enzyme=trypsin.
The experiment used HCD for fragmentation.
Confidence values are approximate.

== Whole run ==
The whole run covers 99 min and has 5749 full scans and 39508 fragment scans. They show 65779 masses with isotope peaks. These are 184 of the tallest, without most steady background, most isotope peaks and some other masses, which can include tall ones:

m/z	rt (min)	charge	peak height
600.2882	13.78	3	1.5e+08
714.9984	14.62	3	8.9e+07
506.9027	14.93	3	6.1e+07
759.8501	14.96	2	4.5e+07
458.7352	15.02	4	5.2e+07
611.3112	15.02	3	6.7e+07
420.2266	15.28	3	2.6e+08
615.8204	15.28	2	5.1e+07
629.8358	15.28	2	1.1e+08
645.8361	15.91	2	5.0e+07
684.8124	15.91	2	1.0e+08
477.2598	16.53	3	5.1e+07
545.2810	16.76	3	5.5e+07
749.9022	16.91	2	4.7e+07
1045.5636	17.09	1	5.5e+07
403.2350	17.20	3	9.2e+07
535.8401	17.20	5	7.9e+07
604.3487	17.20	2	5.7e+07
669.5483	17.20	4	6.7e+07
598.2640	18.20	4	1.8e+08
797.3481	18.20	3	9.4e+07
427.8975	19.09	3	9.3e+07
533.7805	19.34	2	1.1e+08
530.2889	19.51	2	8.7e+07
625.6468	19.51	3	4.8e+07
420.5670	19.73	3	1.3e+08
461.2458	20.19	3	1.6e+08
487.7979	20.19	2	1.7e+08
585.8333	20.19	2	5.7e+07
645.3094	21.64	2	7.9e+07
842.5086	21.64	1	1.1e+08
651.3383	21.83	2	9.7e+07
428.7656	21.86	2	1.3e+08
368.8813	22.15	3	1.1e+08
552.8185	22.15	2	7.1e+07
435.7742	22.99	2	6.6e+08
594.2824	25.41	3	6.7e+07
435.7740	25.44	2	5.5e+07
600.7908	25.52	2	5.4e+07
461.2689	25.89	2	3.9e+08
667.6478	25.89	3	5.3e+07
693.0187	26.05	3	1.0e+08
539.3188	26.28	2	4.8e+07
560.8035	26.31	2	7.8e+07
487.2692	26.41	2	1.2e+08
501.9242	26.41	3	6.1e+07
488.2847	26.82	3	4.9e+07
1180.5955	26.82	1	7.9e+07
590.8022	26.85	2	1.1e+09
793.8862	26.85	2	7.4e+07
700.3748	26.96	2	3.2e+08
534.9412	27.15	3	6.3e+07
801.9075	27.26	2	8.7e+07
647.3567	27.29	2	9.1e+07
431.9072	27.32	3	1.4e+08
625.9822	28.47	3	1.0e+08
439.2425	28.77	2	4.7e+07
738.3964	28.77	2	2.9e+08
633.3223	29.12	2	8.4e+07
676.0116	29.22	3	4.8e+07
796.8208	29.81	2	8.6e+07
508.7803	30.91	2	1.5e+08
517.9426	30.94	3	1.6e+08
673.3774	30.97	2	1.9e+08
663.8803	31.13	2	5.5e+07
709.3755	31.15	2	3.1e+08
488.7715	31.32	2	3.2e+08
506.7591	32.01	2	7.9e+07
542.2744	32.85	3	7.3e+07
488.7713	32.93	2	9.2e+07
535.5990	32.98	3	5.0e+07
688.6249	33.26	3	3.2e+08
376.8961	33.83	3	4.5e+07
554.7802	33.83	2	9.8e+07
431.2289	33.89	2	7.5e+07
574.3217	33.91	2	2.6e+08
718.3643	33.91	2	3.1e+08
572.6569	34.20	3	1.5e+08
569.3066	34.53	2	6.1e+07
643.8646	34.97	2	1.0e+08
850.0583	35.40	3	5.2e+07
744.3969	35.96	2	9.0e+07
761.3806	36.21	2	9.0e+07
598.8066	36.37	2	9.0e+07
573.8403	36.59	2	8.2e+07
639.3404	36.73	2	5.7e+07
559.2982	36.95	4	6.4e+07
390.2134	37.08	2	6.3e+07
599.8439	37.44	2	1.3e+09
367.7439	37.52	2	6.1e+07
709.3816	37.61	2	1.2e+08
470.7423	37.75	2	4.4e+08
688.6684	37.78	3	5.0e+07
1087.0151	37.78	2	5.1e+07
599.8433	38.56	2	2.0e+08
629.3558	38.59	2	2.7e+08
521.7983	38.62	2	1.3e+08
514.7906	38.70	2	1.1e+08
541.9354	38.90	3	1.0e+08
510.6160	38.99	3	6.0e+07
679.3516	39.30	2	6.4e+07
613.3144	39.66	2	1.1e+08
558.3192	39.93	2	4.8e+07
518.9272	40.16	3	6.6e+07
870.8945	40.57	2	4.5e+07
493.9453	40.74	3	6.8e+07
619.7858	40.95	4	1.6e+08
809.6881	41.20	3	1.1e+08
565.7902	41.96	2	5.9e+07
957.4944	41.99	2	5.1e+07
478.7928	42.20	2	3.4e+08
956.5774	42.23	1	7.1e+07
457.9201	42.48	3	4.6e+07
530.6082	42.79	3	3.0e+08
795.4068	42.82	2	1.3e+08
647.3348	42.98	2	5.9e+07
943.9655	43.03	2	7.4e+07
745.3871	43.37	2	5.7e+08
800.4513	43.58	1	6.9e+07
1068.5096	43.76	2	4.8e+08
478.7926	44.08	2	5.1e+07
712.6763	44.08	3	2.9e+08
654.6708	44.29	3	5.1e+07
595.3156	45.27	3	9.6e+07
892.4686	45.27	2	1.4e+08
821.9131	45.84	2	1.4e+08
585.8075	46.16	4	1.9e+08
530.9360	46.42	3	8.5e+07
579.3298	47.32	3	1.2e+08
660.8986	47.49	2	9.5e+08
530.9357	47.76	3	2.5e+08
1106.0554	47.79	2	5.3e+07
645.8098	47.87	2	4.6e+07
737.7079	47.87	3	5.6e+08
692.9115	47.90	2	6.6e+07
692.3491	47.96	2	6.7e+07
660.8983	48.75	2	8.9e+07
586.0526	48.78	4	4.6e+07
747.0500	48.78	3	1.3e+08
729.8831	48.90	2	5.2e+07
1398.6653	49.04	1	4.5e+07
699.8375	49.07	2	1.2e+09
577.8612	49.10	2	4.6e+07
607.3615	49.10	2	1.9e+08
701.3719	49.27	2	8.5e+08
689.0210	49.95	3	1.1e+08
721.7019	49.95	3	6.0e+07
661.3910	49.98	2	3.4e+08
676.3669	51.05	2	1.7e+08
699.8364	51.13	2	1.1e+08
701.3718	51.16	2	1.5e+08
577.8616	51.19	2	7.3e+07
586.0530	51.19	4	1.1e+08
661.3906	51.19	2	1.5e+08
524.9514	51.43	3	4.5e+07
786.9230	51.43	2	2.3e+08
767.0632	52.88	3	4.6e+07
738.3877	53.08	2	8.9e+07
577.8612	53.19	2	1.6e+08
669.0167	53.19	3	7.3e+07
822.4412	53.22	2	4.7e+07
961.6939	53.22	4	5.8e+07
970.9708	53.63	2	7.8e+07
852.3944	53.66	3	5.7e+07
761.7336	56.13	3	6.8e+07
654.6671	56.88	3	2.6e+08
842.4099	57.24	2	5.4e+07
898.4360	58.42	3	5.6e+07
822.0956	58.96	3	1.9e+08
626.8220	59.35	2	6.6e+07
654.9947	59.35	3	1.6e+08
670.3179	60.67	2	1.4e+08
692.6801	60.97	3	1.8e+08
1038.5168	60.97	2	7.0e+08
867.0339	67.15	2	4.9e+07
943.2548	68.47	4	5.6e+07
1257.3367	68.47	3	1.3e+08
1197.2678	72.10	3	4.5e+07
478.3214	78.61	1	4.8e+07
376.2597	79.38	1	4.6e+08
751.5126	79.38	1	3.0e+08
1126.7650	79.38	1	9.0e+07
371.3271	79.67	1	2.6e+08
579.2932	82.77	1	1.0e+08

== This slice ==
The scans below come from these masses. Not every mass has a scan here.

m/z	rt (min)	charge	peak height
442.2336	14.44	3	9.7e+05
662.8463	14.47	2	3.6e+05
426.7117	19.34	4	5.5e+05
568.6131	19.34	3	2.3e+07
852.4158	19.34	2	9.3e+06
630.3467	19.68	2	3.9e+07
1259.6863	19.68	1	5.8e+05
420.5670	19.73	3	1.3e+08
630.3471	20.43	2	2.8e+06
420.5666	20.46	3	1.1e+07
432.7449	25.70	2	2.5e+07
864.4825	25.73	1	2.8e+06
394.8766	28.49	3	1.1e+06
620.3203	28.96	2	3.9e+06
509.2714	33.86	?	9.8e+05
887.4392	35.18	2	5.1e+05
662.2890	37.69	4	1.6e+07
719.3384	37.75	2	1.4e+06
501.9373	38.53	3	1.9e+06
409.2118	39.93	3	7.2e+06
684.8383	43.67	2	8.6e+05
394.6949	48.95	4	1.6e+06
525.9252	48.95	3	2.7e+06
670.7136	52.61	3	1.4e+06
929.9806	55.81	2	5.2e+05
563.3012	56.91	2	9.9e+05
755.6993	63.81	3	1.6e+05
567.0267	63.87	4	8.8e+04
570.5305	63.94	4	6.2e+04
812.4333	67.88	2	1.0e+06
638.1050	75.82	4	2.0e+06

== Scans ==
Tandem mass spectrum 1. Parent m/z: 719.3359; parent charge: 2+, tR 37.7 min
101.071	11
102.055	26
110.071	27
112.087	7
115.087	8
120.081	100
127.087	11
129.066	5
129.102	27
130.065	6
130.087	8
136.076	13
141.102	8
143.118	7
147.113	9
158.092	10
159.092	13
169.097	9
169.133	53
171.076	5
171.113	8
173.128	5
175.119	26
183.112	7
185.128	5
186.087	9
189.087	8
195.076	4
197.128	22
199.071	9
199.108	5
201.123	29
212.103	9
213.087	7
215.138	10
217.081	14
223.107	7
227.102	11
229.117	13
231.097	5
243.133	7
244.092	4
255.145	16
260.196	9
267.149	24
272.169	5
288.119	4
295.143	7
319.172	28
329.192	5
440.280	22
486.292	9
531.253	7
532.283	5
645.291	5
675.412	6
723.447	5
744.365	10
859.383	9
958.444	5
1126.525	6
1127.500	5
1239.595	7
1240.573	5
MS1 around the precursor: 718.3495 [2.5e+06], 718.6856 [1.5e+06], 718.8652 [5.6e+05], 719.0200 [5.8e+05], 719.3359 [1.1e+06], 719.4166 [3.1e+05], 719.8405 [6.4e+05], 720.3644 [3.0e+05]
Match: FFGQVDVNPDGSR 0.90
Peak annotations:
175.119  y1
319.172  y3
531.253  y5
645.291  y6
744.365  y7
859.383  y8
958.444  y9
295.143  b2
158.092  y1-NH3
1126.525  y11-NH3
267.149  a2
101.071  Q immonium
112.087  R-NH3 immonium
120.081  F immonium

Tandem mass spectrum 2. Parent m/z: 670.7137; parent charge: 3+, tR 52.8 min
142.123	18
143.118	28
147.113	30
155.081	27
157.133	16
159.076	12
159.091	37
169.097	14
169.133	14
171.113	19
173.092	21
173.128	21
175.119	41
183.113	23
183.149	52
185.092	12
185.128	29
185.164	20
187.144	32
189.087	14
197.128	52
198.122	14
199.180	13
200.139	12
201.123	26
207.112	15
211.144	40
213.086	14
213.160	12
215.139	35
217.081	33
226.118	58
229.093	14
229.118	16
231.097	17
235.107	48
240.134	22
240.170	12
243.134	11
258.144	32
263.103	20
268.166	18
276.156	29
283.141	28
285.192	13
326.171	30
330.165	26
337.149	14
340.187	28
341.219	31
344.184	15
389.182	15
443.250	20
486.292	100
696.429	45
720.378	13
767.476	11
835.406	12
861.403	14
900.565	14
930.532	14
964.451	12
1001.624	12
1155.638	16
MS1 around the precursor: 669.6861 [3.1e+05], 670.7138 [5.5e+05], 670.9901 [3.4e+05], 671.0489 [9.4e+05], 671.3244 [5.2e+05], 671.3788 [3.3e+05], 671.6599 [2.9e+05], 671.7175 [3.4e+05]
Match: no confident match

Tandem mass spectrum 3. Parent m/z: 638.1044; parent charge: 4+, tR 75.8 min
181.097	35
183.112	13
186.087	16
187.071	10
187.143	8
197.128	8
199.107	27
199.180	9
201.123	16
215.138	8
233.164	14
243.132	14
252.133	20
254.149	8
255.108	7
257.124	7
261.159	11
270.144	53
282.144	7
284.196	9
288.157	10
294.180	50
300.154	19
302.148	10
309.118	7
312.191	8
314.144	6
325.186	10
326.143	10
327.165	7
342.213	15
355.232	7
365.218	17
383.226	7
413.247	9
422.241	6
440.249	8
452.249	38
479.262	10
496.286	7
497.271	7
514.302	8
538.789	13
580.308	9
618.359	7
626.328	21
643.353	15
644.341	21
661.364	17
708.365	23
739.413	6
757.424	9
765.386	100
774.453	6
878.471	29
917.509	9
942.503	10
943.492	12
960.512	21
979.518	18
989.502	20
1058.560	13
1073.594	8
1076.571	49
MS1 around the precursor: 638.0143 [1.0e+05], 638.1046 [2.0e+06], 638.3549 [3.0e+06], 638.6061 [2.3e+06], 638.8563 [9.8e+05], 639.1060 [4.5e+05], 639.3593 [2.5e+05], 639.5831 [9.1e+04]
Match: LGK[Carbamyl]ATFLEGIISSLPTLGAGQSAFK 0.75; alternatively [Carbamyl]-LGKATFLEGIISSLPTLGAGQSAFK 0.15
The site of the modification is ambiguous.
Peak annotations, assuming the first:
294.180  y2
365.218  y3
183.112  y3 2+
452.249  y4
580.308  y5
708.365  y7
765.386  y8
878.471  y9
979.518  y10
1076.571  y11
538.789  y11 2+
342.213  b3
413.247  b4
514.302  b5
661.364  b6
774.453  b7
960.512  b9
1073.594  b10
282.144  y5-NH3 2+
1058.560  y11-H2O
325.186  b3-NH3
496.286  b5-H2O
497.271  b5-NH3
643.353  b6-H2O
644.341  b6-NH3
757.424  b7-NH3
942.503  b9-H2O
943.492  b9-NH3
181.097  internal-PT-H2O
186.087  internal-GQ
187.071  internal-EG
187.143  internal-TL-CO
197.128  internal-TL-H2O
199.107  internal-PT
201.123  internal-IS
215.138  internal-TL
233.164  internal-FL-CO
243.132  internal-LE
257.124  internal-AGQ
261.159  internal-FL
270.144  internal-ISS-H2O
284.196  internal-GII
288.157  internal-ISS
300.154  internal-LEG
312.191  internal-LPT
314.144  internal-GAGQ
440.249  internal-PTLGA

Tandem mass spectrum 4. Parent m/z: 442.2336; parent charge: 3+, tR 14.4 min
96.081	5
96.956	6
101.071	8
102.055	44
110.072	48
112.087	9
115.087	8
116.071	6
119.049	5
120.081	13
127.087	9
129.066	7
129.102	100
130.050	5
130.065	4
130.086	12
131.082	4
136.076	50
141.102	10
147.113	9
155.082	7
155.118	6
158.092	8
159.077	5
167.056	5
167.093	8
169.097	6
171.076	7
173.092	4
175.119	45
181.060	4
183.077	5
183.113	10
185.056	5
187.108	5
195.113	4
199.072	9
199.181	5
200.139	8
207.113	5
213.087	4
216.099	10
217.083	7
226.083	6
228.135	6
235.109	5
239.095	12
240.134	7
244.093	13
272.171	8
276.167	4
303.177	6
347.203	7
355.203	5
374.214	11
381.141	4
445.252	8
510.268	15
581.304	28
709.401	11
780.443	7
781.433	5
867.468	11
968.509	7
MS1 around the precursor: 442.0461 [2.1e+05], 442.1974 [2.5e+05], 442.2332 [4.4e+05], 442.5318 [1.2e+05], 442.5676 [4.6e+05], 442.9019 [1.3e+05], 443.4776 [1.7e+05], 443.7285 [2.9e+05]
Match: INETSAKAYATR 0.99
Peak annotations:
175.119  y1
276.167  y2
347.203  y3
510.268  y4
581.304  y5
709.401  y6
355.203  y6 2+
780.443  y7
867.468  y8
968.509  y9
228.135  b2
158.092  y1-NH3
200.139  a2
102.055  E immonium
112.087  R-NH3 immonium
136.076  Y immonium

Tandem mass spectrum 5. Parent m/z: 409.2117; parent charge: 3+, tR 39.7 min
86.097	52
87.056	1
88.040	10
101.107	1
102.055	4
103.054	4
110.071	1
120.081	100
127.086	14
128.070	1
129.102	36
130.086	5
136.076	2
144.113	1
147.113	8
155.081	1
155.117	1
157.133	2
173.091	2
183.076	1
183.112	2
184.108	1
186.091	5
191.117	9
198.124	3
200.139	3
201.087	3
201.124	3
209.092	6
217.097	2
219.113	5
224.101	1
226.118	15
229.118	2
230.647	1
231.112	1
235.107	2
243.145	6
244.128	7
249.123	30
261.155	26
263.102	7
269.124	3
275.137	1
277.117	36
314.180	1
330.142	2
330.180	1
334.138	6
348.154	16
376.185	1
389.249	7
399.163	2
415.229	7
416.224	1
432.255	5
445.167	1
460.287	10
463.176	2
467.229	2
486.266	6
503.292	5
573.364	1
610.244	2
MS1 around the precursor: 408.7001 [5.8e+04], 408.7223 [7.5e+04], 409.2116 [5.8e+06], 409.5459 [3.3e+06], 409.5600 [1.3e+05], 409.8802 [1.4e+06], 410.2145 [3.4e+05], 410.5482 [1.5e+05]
Match: FEAFDLAK[Carbamyl]NK 0.90
Peak annotations:
147.113  y1
261.155  y2
432.255  y3
503.292  y4
277.117  b2
348.154  b3
610.244  b5
129.102  y1-H2O
130.086  y1-NH3
243.145  y2-H2O
244.128  y2-NH3
415.229  y3-NH3
486.266  y4-NH3
330.142  b3-H2O
249.123  a2
173.091  internal-EA-CO
183.076  internal-EA-H2O
191.117  internal-AF-CO
201.087  internal-EA
201.124  internal-DL-CO
219.113  internal-AF
229.118  internal-DL
235.107  internal-FD-CO
263.102  internal-FD
334.138  internal-AFD
376.185  internal-FDL
86.097  L/I immonium
87.056  N immonium
88.040  D immonium
101.107  K immonium
102.055  E immonium
120.081  F immonium

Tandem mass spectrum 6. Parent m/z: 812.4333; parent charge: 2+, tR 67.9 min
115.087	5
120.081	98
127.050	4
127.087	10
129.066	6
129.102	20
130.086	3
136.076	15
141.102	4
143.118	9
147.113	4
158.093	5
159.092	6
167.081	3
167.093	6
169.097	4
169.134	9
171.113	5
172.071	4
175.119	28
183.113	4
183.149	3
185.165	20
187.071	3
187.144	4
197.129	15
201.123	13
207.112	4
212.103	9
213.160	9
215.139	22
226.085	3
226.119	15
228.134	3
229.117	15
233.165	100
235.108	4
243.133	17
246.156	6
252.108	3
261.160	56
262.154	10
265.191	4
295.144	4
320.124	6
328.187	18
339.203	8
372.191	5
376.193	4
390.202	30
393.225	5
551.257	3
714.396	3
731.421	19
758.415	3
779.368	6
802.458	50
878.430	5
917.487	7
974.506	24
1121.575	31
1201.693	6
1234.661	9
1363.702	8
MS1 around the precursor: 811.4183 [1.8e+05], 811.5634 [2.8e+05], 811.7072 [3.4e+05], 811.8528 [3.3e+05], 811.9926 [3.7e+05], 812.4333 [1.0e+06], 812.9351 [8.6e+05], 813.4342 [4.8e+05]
Match: FIEIFGDAPQLFAR 0.99
Peak annotations:
175.119  y1
246.156  y2
393.225  y3
731.421  y6
802.458  y7
917.487  y8
974.506  y9
1121.575  y10
1234.661  y11
1363.702  y12
261.160  b2
390.202  b3
158.093  y1-NH3
714.396  y6-NH3
372.191  b3-H2O
233.165  a2
141.102  internal-AP-CO
169.097  internal-AP
187.071  internal-DA
215.139  internal-IE-CO
226.119  internal-PQ
243.133  internal-IE
320.124  internal-FGD
339.203  internal-PQL
120.081  F immonium

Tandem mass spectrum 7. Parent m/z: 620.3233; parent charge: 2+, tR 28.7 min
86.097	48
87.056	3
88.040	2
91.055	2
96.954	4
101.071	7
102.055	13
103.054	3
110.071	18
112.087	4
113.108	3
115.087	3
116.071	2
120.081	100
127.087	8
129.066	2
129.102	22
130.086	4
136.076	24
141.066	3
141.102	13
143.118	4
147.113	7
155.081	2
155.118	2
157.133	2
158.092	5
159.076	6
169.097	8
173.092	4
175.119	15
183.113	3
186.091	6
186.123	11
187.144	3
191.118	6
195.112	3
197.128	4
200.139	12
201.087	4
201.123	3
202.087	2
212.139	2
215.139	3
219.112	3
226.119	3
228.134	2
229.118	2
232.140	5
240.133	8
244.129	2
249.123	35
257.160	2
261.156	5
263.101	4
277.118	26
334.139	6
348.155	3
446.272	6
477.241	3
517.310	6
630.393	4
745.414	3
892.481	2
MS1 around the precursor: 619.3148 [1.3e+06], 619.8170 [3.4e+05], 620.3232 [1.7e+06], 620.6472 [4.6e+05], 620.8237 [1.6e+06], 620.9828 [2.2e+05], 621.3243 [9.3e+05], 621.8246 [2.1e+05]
Compared with scan 5, this peptide measures about 14.02 Da heavier. Recurring here: that scan's b2, b3, y1 and y2. Moved by the same mass: that scan's y3 to 446.272, y4 to 517.310.
Match: FEAFDLAK[Carbamidomethyl]NK 0.90
Peak annotations:
147.113  y1
261.156  y2
446.272  y3
517.310  y4
630.393  y5
745.414  y6
892.481  y7
277.118  b2
348.155  b3
129.102  y1-H2O
130.086  y1-NH3
244.129  y2-NH3
249.123  a2
173.092  internal-EA-CO
191.118  internal-AF-CO
201.087  internal-EA
201.123  internal-DL-CO
219.112  internal-AF
229.118  internal-DL
257.160  internal-AK[Carbamidomethyl]
263.101  internal-FD
334.139  internal-AFD
86.097  L/I immonium
87.056  N immonium
88.040  D immonium
102.055  E immonium
120.081  F immonium

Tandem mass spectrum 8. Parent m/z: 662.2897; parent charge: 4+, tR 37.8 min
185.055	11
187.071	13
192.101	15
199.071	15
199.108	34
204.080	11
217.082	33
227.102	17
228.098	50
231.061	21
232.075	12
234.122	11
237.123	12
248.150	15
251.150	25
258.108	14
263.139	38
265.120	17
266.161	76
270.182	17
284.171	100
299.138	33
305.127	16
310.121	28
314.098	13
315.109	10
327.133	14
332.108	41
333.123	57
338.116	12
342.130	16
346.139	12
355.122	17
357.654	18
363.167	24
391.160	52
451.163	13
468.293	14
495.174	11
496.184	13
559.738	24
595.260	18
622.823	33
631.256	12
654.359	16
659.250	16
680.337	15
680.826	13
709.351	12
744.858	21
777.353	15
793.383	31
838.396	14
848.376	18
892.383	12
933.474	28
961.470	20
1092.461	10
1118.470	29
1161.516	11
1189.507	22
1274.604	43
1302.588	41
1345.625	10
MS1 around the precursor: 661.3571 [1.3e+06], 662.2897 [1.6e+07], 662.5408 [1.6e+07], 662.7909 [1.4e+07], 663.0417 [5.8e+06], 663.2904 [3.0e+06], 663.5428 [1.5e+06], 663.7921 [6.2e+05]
Match: TGC[Propionamide]YYTDDAPEDTRDFAGEALHK 0.40
Peak annotations:
284.171  y2
468.293  y4
654.359  y6
622.823  y11 2+
680.337  y12 2+
744.858  y13 2+
793.383  y14 2+
333.123  b3
496.184  b4
659.250  b5
266.161  y2-H2O
315.109  b3-H2O
305.127  a3
631.256  a5
258.108  internal-AGE
314.098  internal-TDD-H2O
332.108  internal-TDD
342.130  internal-PED
391.160  internal-DFAG
495.174  internal-YTDD

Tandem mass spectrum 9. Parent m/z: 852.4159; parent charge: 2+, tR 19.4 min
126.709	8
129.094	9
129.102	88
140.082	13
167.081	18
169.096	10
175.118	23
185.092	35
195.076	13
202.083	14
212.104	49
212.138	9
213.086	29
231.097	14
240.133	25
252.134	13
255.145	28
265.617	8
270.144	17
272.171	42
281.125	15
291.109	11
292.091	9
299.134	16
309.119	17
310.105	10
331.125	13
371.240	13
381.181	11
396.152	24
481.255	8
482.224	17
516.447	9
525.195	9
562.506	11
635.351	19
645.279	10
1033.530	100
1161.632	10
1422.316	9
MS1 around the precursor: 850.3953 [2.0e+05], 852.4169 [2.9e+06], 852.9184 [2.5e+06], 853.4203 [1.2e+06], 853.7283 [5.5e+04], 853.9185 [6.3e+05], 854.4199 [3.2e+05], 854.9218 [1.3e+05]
Match: DPNSEKPATETYVPR 0.99
Peak annotations:
175.118  y1
272.171  y2
371.240  y3
635.351  y5
1033.530  y9
1161.632  y10
213.086  b2
255.145  y2-NH3
195.076  b2-H2O
309.119  b3-H2O
310.105  b3-NH3
396.152  b4-H2O
525.195  b5-H2O
185.092  a2
299.134  a3
169.096  internal-PA
202.083  internal-NS
212.104  internal-PN
231.097  internal-TE
252.134  internal-PAT-H2O
270.144  internal-PAT
331.125  internal-NSE

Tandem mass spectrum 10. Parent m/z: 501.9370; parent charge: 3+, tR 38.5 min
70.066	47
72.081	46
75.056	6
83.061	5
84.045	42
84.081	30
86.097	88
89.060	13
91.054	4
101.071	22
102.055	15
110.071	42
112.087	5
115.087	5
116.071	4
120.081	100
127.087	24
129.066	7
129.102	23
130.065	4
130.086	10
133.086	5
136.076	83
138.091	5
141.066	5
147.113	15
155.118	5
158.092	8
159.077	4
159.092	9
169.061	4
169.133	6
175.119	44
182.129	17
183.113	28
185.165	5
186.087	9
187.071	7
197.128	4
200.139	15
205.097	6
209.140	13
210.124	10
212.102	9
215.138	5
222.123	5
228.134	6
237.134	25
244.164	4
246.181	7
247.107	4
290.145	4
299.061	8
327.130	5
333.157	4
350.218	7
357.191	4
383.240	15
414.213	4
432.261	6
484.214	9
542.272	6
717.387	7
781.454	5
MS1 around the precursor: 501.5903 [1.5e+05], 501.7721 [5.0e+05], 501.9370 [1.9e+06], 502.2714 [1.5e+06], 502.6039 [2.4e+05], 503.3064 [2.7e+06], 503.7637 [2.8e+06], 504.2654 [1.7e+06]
Match: QVFGQYGELVHVK 0.90
Peak annotations:
147.113  y1
246.181  y2
383.240  y3
781.454  y7
228.134  b2
129.102  y1-H2O
130.086  y1-NH3
210.124  b2-H2O
357.191  b3-H2O
414.213  b4-H2O
542.272  b5-H2O
101.071  a1
200.139  a2
158.092  internal-GQ-CO
159.077  internal-GE-CO
169.061  internal-GE-H2O
186.087  internal-GQ
187.071  internal-GE
205.097  internal-FG
209.140  internal-VH-CO
237.134  internal-VH
333.157  internal-FGQ
350.218  internal-LVH
72.081  V immonium
84.045  E-H2O immonium
84.081  K-NH3 immonium
86.097  L/I immonium
102.055  E immonium
110.071  H immonium
120.081  F immonium
136.076  Y immonium

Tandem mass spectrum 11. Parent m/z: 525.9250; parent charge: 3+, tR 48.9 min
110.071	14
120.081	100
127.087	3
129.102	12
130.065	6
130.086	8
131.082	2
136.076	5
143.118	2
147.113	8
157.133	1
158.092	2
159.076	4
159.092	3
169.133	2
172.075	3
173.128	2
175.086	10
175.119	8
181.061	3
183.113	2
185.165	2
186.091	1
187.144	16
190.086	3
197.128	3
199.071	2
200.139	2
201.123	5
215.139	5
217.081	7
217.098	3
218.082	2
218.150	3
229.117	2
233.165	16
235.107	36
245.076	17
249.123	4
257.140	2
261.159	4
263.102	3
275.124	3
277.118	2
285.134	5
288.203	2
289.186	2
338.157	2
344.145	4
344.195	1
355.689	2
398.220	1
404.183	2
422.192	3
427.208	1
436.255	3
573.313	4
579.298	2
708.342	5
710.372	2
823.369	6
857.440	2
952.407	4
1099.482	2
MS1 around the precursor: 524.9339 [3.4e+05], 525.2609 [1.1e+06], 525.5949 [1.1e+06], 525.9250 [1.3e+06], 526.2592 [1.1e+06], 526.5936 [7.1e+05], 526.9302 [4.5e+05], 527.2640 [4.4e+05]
Match: DFDEVLFHHFAAK 0.99
Peak annotations:
147.113  y1
218.150  y2
289.186  y3
436.255  y4
573.313  y5
710.372  y6
355.689  y6 2+
857.440  y7
263.102  b2
129.102  y1-H2O
130.086  y1-NH3
200.139  y2-H2O
201.123  y2-NH3
235.107  a2
217.081  internal-DE-CO
229.117  internal-EV
233.165  internal-LF-CO
245.076  internal-DE
257.140  internal-FH-CO
261.159  internal-LF
275.124  internal-HH
285.134  internal-FH
344.145  internal-DEV
398.220  internal-LFH
422.192  internal-FHH
427.208  internal-HFAA
110.071  H immonium
120.081  F immonium

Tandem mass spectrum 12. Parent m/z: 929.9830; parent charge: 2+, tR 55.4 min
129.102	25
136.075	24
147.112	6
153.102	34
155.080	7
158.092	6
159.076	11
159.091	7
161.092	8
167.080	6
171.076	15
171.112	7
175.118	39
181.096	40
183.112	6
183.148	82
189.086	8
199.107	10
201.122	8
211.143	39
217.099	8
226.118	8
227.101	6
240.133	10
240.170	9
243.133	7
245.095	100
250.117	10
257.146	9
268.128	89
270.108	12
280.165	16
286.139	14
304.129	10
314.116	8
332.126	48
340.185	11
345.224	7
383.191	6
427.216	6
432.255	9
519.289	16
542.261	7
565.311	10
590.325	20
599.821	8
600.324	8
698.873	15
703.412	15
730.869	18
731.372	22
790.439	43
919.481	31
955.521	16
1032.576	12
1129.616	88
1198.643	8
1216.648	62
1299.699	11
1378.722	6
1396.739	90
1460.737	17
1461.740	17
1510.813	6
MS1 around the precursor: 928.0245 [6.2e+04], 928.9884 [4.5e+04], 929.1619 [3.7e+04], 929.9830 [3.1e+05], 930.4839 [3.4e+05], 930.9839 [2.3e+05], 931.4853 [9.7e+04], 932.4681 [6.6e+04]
Match: STPLPM[Oxidation]SPLESLASSAVR 0.99
Peak annotations:
175.118  y1
345.224  y3
432.255  y4
519.289  y5
590.325  y6
703.412  y7
790.439  y8
919.481  y9
1129.616  y11
565.311  y11 2+
1216.648  y12
1460.737  y14
730.869  y14 2+
189.086  b2
286.139  b3
158.092  y1-NH3
1198.643  y12-H2O
599.821  y12-H2O 2+
1396.739  y14-CH4SO
698.873  y14-CH4SO 2+
171.076  b2-H2O
268.128  b3-H2O
161.092  a2
159.076  internal-AS
171.112  internal-AV
181.096  internal-TP-H2O
183.112  internal-SL-H2O
183.148  internal-PL-CO
199.107  internal-TP
201.122  internal-SL
211.143  internal-PL
217.099  internal-PM[Oxidation]-CO
243.133  internal-LE
245.095  internal-PM[Oxidation]
314.116  internal-PM[Oxidation]S-H2O
332.126  internal-PM[Oxidation]S
340.185  internal-PLE
427.216  internal-SPLE
542.261  internal-PLPM[Oxidation]S
600.324  y12-H2O 2+ iso1
731.372  y14 2+ iso1
1461.740  y14 iso1

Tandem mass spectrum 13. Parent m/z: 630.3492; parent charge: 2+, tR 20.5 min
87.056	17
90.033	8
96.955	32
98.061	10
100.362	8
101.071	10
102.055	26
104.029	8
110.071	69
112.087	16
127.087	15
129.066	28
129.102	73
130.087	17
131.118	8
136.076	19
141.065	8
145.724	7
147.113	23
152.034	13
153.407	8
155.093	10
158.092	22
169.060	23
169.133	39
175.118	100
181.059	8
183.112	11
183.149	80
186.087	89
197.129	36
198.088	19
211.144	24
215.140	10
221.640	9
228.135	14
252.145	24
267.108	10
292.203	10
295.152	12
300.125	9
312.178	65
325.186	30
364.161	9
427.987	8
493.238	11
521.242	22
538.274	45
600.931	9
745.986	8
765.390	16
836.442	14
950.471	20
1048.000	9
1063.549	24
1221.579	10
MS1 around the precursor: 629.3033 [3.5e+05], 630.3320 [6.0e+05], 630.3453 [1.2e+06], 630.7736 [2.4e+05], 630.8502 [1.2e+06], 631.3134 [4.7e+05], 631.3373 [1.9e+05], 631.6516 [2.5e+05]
Match: VPLNANIPEHR 0.99
Peak annotations:
175.118  y1
312.178  y2
538.274  y4
765.390  y6
836.442  y7
950.471  y8
1063.549  y9
197.129  b2
158.092  y1-NH3
295.152  y2-NH3
521.242  y4-NH3
292.203  b3-H2O
169.133  a2
325.186  internal-PLN
364.161  internal-PEH
87.056  N immonium
102.055  E immonium
110.071  H immonium
112.087  R-NH3 immonium

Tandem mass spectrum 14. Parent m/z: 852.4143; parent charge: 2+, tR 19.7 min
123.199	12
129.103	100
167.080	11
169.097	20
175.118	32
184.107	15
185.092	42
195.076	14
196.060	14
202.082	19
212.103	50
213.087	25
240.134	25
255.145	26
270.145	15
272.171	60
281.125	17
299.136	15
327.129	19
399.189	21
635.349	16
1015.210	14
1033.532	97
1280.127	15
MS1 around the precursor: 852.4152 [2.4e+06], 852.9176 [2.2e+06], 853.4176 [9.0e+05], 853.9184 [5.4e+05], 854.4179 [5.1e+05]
The same precursor as scan 9 and at about the same time. Shared peaks include scan 9's b2, y1, y2, y5 and y9.
Match: DPNSEKPATETYVPR 0.90
Peak annotations:
175.118  y1
272.171  y2
635.349  y5
1033.532  y9
213.087  b2
327.129  b3
255.145  y2-NH3
195.076  b2-H2O
185.092  a2
299.136  a3
169.097  internal-PA
184.107  internal-PN-CO
202.082  internal-NS
212.103  internal-PN
270.145  internal-PAT
399.189  internal-PATE

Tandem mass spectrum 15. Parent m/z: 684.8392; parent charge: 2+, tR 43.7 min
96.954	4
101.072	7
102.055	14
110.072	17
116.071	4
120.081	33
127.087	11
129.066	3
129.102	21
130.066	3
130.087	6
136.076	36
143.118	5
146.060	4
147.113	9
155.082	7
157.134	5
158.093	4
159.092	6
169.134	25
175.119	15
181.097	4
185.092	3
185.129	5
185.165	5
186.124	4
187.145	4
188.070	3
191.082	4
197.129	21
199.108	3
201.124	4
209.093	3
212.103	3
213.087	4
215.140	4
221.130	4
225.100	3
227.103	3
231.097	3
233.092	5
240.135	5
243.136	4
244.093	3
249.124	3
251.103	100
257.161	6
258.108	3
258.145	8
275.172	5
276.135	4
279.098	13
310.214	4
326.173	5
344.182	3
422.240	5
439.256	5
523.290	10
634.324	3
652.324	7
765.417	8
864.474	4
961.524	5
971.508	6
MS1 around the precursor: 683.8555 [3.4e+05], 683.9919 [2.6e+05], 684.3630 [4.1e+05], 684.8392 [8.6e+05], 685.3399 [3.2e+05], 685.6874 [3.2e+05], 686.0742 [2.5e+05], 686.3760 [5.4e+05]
Match: DYEPVIETFQK 0.99
Peak annotations:
147.113  y1
275.172  y2
422.240  y3
523.290  y4
652.324  y5
765.417  y6
864.474  y7
279.098  b2
129.102  y1-H2O
130.087  y1-NH3
257.161  y2-H2O
258.145  y2-NH3
634.324  y5-H2O
251.103  a2
169.134  internal-PV-CO
197.129  internal-PV
199.108  internal-EP-CO
209.093  internal-EP-H2O
213.087  internal-ET-H2O
215.140  internal-IE-CO
221.130  internal-TF-CO
227.103  internal-EP
231.097  internal-ET
243.136  internal-IE
249.124  internal-TF
276.135  internal-FQ
310.214  internal-PVI
326.173  internal-EPV
344.182  internal-IET
439.256  internal-EPVI
101.072  Q immonium
102.055  E immonium
120.081  F immonium
136.076  Y immonium

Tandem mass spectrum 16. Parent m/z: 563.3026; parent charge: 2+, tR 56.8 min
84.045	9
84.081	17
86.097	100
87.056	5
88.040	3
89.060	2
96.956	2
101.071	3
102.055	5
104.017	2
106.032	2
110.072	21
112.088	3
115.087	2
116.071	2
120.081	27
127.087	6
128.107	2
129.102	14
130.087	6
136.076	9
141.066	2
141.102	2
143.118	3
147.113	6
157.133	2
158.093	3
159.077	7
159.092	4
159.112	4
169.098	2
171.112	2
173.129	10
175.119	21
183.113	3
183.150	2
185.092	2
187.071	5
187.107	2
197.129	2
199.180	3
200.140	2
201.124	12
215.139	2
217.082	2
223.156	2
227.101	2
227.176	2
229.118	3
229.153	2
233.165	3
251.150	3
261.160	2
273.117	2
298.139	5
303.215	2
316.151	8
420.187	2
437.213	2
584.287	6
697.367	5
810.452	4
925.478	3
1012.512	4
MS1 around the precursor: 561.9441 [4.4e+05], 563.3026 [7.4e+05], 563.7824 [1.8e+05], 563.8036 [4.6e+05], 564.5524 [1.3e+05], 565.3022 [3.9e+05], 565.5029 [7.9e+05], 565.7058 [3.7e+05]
Match: ISDILFFDR 0.99
Peak annotations:
175.119  y1
437.213  y3
584.287  y4
697.367  y5
810.452  y6
925.478  y7
1012.512  y8
201.124  b2
316.151  b3
158.093  y1-NH3
273.117  y2-NH3
420.187  y3-NH3
183.113  b2-H2O
298.139  b3-H2O
173.129  a2
199.180  internal-IL-CO
227.176  internal-IL
229.118  internal-DI
233.165  internal-LF-CO
261.160  internal-LF
86.097  L/I immonium
88.040  D immonium
112.088  R-NH3 immonium
120.081  F immonium

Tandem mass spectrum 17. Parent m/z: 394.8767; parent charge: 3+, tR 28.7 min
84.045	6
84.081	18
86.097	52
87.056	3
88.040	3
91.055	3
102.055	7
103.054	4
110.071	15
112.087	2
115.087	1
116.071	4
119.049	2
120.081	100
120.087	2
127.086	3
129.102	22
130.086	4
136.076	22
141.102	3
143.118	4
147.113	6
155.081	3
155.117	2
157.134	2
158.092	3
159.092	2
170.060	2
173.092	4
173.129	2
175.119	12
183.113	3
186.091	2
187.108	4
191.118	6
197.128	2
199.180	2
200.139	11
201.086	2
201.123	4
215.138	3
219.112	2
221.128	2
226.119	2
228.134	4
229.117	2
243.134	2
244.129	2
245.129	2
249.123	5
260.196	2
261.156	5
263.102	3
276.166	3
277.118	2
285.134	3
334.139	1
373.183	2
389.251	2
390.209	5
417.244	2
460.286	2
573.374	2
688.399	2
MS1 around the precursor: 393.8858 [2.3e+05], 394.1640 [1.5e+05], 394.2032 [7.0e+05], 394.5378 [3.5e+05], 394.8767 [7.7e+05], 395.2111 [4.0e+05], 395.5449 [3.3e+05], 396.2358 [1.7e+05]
Against scan 7, the neutral mass is about 57.02 Da lighter. The peaks in common include that scan's b2, y1 and y2. Shifted by that mass: scan 7's y3 to 389.251, y4 to 460.286, y5 to 573.374, y6 to 688.399.
Match: FEAFDLAKNK 0.99
Peak annotations:
147.113  y1
261.156  y2
389.251  y3
460.286  y4
573.374  y5
688.399  y6
277.118  b2
129.102  y1-H2O
130.086  y1-NH3
244.129  y2-NH3
249.123  a2
173.092  internal-EA-CO
191.118  internal-AF-CO
200.139  internal-AK
201.086  internal-EA
201.123  internal-DL-CO
219.112  internal-AF
229.117  internal-DL
263.102  internal-FD
334.139  internal-AFD
84.045  E-H2O immonium
84.081  K-NH3 immonium
86.097  L/I immonium
87.056  N immonium
88.040  D immonium
102.055  E immonium
120.081  F immonium

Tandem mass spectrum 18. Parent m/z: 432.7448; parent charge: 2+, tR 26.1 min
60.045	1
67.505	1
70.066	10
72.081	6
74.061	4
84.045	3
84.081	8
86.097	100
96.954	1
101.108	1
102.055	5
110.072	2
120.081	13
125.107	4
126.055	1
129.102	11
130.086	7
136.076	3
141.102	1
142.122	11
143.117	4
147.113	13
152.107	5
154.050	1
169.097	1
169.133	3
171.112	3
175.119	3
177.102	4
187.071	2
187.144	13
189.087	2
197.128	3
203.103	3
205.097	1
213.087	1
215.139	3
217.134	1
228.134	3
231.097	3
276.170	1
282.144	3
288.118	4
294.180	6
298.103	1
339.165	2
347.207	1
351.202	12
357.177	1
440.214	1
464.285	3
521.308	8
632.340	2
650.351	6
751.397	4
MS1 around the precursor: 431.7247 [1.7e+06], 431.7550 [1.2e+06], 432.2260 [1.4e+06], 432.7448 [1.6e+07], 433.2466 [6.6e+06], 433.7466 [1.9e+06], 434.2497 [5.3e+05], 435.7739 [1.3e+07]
Match: LTEGLGFK 0.99
Peak annotations:
147.113  y1
294.180  y2
351.202  y3
464.285  y4
521.308  y5
650.351  y6
751.397  y7
215.139  b2
129.102  y1-H2O
130.086  y1-NH3
276.170  y2-H2O
632.340  y6-H2O
197.128  b2-H2O
187.144  a2
143.117  internal-GL-CO
171.112  internal-GL
177.102  internal-GF-CO
187.071  internal-EG
203.103  internal-TE-CO
205.097  internal-GF
213.087  internal-TE-H2O
228.134  internal-GLG
231.097  internal-TE
288.118  internal-TEG
357.177  internal-EGLG
74.061  T immonium
84.045  E-H2O immonium
84.081  K-NH3 immonium
86.097  L/I immonium
101.108  K immonium
102.055  E immonium
120.081  F immonium

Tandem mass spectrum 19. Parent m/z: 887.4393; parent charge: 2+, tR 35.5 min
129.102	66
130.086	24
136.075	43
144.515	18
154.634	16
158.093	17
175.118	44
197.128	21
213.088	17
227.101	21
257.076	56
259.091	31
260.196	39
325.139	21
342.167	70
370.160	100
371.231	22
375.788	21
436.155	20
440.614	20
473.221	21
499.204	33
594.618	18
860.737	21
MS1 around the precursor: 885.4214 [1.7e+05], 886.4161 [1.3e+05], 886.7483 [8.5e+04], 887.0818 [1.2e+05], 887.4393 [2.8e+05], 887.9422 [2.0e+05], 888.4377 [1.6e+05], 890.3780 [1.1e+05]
Match: unassigned

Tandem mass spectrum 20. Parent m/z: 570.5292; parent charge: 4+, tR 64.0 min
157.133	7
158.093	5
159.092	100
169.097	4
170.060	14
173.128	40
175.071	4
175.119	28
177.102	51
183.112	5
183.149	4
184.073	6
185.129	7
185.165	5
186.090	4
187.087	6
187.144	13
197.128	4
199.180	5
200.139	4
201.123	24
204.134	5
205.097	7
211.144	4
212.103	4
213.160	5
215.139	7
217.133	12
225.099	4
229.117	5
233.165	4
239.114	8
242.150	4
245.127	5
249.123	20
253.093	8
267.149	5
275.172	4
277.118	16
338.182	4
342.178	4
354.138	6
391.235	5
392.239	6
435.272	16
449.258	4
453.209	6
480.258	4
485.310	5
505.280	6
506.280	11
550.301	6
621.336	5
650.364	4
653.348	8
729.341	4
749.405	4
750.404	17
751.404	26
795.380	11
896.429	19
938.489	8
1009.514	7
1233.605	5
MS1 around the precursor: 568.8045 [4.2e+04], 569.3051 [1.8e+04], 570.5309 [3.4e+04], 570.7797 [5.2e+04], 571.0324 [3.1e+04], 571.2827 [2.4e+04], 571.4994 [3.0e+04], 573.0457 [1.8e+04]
Match: GFFEVTHDISHLTC[Propionamide]ADFLR 0.90
Peak annotations:
175.119  y1
435.272  y3
550.301  y4
621.336  y5
795.380  y6
896.429  y7
1009.514  y8
1233.605  y10
205.097  b2
158.093  y1-NH3
187.087  b2-H2O
177.102  a2
338.182  internal-VTH
354.138  internal-THD
453.209  internal-VTHD

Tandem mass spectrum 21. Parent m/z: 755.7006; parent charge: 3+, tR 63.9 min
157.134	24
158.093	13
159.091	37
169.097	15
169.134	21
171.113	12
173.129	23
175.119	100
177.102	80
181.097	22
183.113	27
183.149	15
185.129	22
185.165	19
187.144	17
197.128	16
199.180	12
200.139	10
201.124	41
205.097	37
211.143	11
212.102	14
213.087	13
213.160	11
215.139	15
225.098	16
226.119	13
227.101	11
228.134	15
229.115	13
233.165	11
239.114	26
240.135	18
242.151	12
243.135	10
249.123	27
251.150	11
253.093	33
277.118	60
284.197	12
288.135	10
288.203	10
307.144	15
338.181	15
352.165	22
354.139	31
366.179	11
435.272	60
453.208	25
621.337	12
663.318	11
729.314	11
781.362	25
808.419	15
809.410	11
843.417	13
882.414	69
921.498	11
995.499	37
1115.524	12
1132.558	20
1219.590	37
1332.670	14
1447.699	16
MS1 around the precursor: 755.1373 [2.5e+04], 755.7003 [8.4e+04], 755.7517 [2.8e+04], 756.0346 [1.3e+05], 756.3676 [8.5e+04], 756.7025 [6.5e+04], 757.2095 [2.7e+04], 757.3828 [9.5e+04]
Against scan 20, the neutral mass is about 14.01 Da lighter. Recurring here: scan 20's b2, y1, y3 and y5. Moved by the same mass: scan 20's y6 to 781.362, y7 to 882.414, y8 to 995.499, y10 to 1219.590.
Match: GFFEVTHDISHLTC[Carbamidomethyl]ADFLR 0.99
Peak annotations:
175.119  y1
288.203  y2
435.272  y3
621.337  y5
781.362  y6
882.414  y7
995.499  y8
1132.558  y9
1219.590  y10
1332.670  y11
1447.699  y12
205.097  b2
352.165  b3
158.093  y1-NH3
663.318  b6-H2O
1115.524  b10-H2O
177.102  a2
173.129  internal-VT-CO
183.113  internal-VT-H2O
187.144  internal-LT-CO
197.128  internal-LT-H2O
201.124  internal-VT
215.139  internal-LT
225.098  internal-SH
239.114  internal-TH
249.123  internal-FE-CO
251.150  internal-HL
253.093  internal-HD
277.118  internal-FE
338.181  internal-VTH
354.139  internal-THD
366.179  internal-HDI
453.208  internal-VTHD

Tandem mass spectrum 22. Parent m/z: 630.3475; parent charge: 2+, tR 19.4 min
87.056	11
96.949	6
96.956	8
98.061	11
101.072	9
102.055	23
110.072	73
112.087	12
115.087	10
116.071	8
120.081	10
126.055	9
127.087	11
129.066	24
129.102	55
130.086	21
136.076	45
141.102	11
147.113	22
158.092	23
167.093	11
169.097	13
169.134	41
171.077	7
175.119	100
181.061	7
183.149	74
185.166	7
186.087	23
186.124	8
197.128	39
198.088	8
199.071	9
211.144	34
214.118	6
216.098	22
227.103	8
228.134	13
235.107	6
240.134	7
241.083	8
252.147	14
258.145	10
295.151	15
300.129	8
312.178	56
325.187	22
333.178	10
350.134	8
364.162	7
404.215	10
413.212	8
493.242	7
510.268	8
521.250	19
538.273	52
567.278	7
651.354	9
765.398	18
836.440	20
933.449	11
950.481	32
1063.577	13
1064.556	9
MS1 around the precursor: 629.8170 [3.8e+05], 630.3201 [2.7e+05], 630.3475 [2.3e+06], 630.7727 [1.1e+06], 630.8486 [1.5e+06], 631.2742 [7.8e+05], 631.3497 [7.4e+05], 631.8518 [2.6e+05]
The same precursor as scan 13. Recurring here: that scan's b2, y1, y2, y4, y6, y7 and y8.
Match: VPLNANIPEHR 0.99
Peak annotations:
175.119  y1
312.178  y2
538.273  y4
651.354  y5
765.398  y6
836.440  y7
950.481  y8
197.128  b2
158.092  y1-NH3
295.151  y2-NH3
521.250  y4-NH3
933.449  y8-NH3
169.134  a2
183.149  internal-PL-CO
186.087  internal-NA
211.144  internal-PL
227.103  internal-PE
228.134  internal-LN
300.129  internal-NAN
325.187  internal-PLN
364.162  internal-PEH
413.212  internal-LNAN
510.268  internal-PLNAN
87.056  N immonium
102.055  E immonium
110.072  H immonium
112.087  R-NH3 immonium

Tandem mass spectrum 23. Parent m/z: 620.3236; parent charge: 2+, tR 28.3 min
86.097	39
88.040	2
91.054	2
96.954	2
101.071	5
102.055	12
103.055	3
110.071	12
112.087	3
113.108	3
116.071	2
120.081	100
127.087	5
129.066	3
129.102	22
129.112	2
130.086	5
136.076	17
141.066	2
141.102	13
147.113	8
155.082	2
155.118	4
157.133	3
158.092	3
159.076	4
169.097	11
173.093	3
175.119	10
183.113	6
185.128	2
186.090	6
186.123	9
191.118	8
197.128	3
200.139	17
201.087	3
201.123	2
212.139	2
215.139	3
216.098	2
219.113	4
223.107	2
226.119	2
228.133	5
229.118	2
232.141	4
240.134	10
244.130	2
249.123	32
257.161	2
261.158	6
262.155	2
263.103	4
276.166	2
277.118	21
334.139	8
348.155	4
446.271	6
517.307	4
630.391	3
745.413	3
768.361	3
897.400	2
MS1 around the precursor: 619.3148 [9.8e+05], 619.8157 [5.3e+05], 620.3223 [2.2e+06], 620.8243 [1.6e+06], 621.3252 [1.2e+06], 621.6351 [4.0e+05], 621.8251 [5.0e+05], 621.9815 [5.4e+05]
Same precursor as scan 7 and at about the same time. Recurring here: that scan's b2, b3, y1, y2, y3, y4, y5 and y6.
Match: FEAFDLAK[Carbamidomethyl]NK 0.90
Peak annotations:
147.113  y1
261.158  y2
446.271  y3
517.307  y4
630.391  y5
745.413  y6
277.118  b2
348.155  b3
129.102  y1-H2O
130.086  y1-NH3
244.130  y2-NH3
249.123  a2
157.133  internal-LA-CO
173.093  internal-EA-CO
185.128  internal-LA
191.118  internal-AF-CO
201.087  internal-EA
201.123  internal-DL-CO
219.113  internal-AF
229.118  internal-DL
257.161  internal-AK[Carbamidomethyl]
263.103  internal-FD
334.139  internal-AFD
86.097  L/I immonium
88.040  D immonium
102.055  E immonium
120.081  F immonium

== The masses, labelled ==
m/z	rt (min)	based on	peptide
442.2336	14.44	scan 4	INETSAKAYATR
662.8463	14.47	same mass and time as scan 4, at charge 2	INETSAKAYATR
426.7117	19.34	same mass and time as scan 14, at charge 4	DPNSEKPATETYVPR
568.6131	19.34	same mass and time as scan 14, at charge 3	DPNSEKPATETYVPR
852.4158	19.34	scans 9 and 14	DPNSEKPATETYVPR
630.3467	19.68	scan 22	VPLNANIPEHR
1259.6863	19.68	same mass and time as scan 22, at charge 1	VPLNANIPEHR
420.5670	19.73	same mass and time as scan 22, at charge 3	VPLNANIPEHR
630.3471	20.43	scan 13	VPLNANIPEHR
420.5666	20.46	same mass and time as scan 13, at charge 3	VPLNANIPEHR
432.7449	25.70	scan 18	LTEGLGFK
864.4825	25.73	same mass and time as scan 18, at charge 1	LTEGLGFK
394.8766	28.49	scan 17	FEAFDLAKNK
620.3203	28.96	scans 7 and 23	FEAFDLAK[Carbamidomethyl]NK
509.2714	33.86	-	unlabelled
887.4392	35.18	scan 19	unlabelled
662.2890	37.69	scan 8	TGC[Propionamide]YYTDDAPEDTRDFAGEALHK (only a guess)
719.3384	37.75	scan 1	FFGQVDVNPDGSR
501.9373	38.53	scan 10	QVFGQYGELVHVK
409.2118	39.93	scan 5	FEAFDLAK[Carbamyl]NK
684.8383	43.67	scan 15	DYEPVIETFQK
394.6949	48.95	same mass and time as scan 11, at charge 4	DFDEVLFHHFAAK
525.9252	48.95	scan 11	DFDEVLFHHFAAK
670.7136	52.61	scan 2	unlabelled
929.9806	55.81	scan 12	STPLPM[Oxidation]SPLESLASSAVR
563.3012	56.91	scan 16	ISDILFFDR
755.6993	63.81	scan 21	GFFEVTHDISHLTC[Carbamidomethyl]ADFLR
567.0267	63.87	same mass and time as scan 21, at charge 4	GFFEVTHDISHLTC[Carbamidomethyl]ADFLR
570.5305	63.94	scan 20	GFFEVTHDISHLTC[Propionamide]ADFLR
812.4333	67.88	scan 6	FIEIFGDAPQLFAR
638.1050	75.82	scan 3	LGK[Carbamyl]ATFLEGIISSLPTLGAGQSAFK (site uncertain)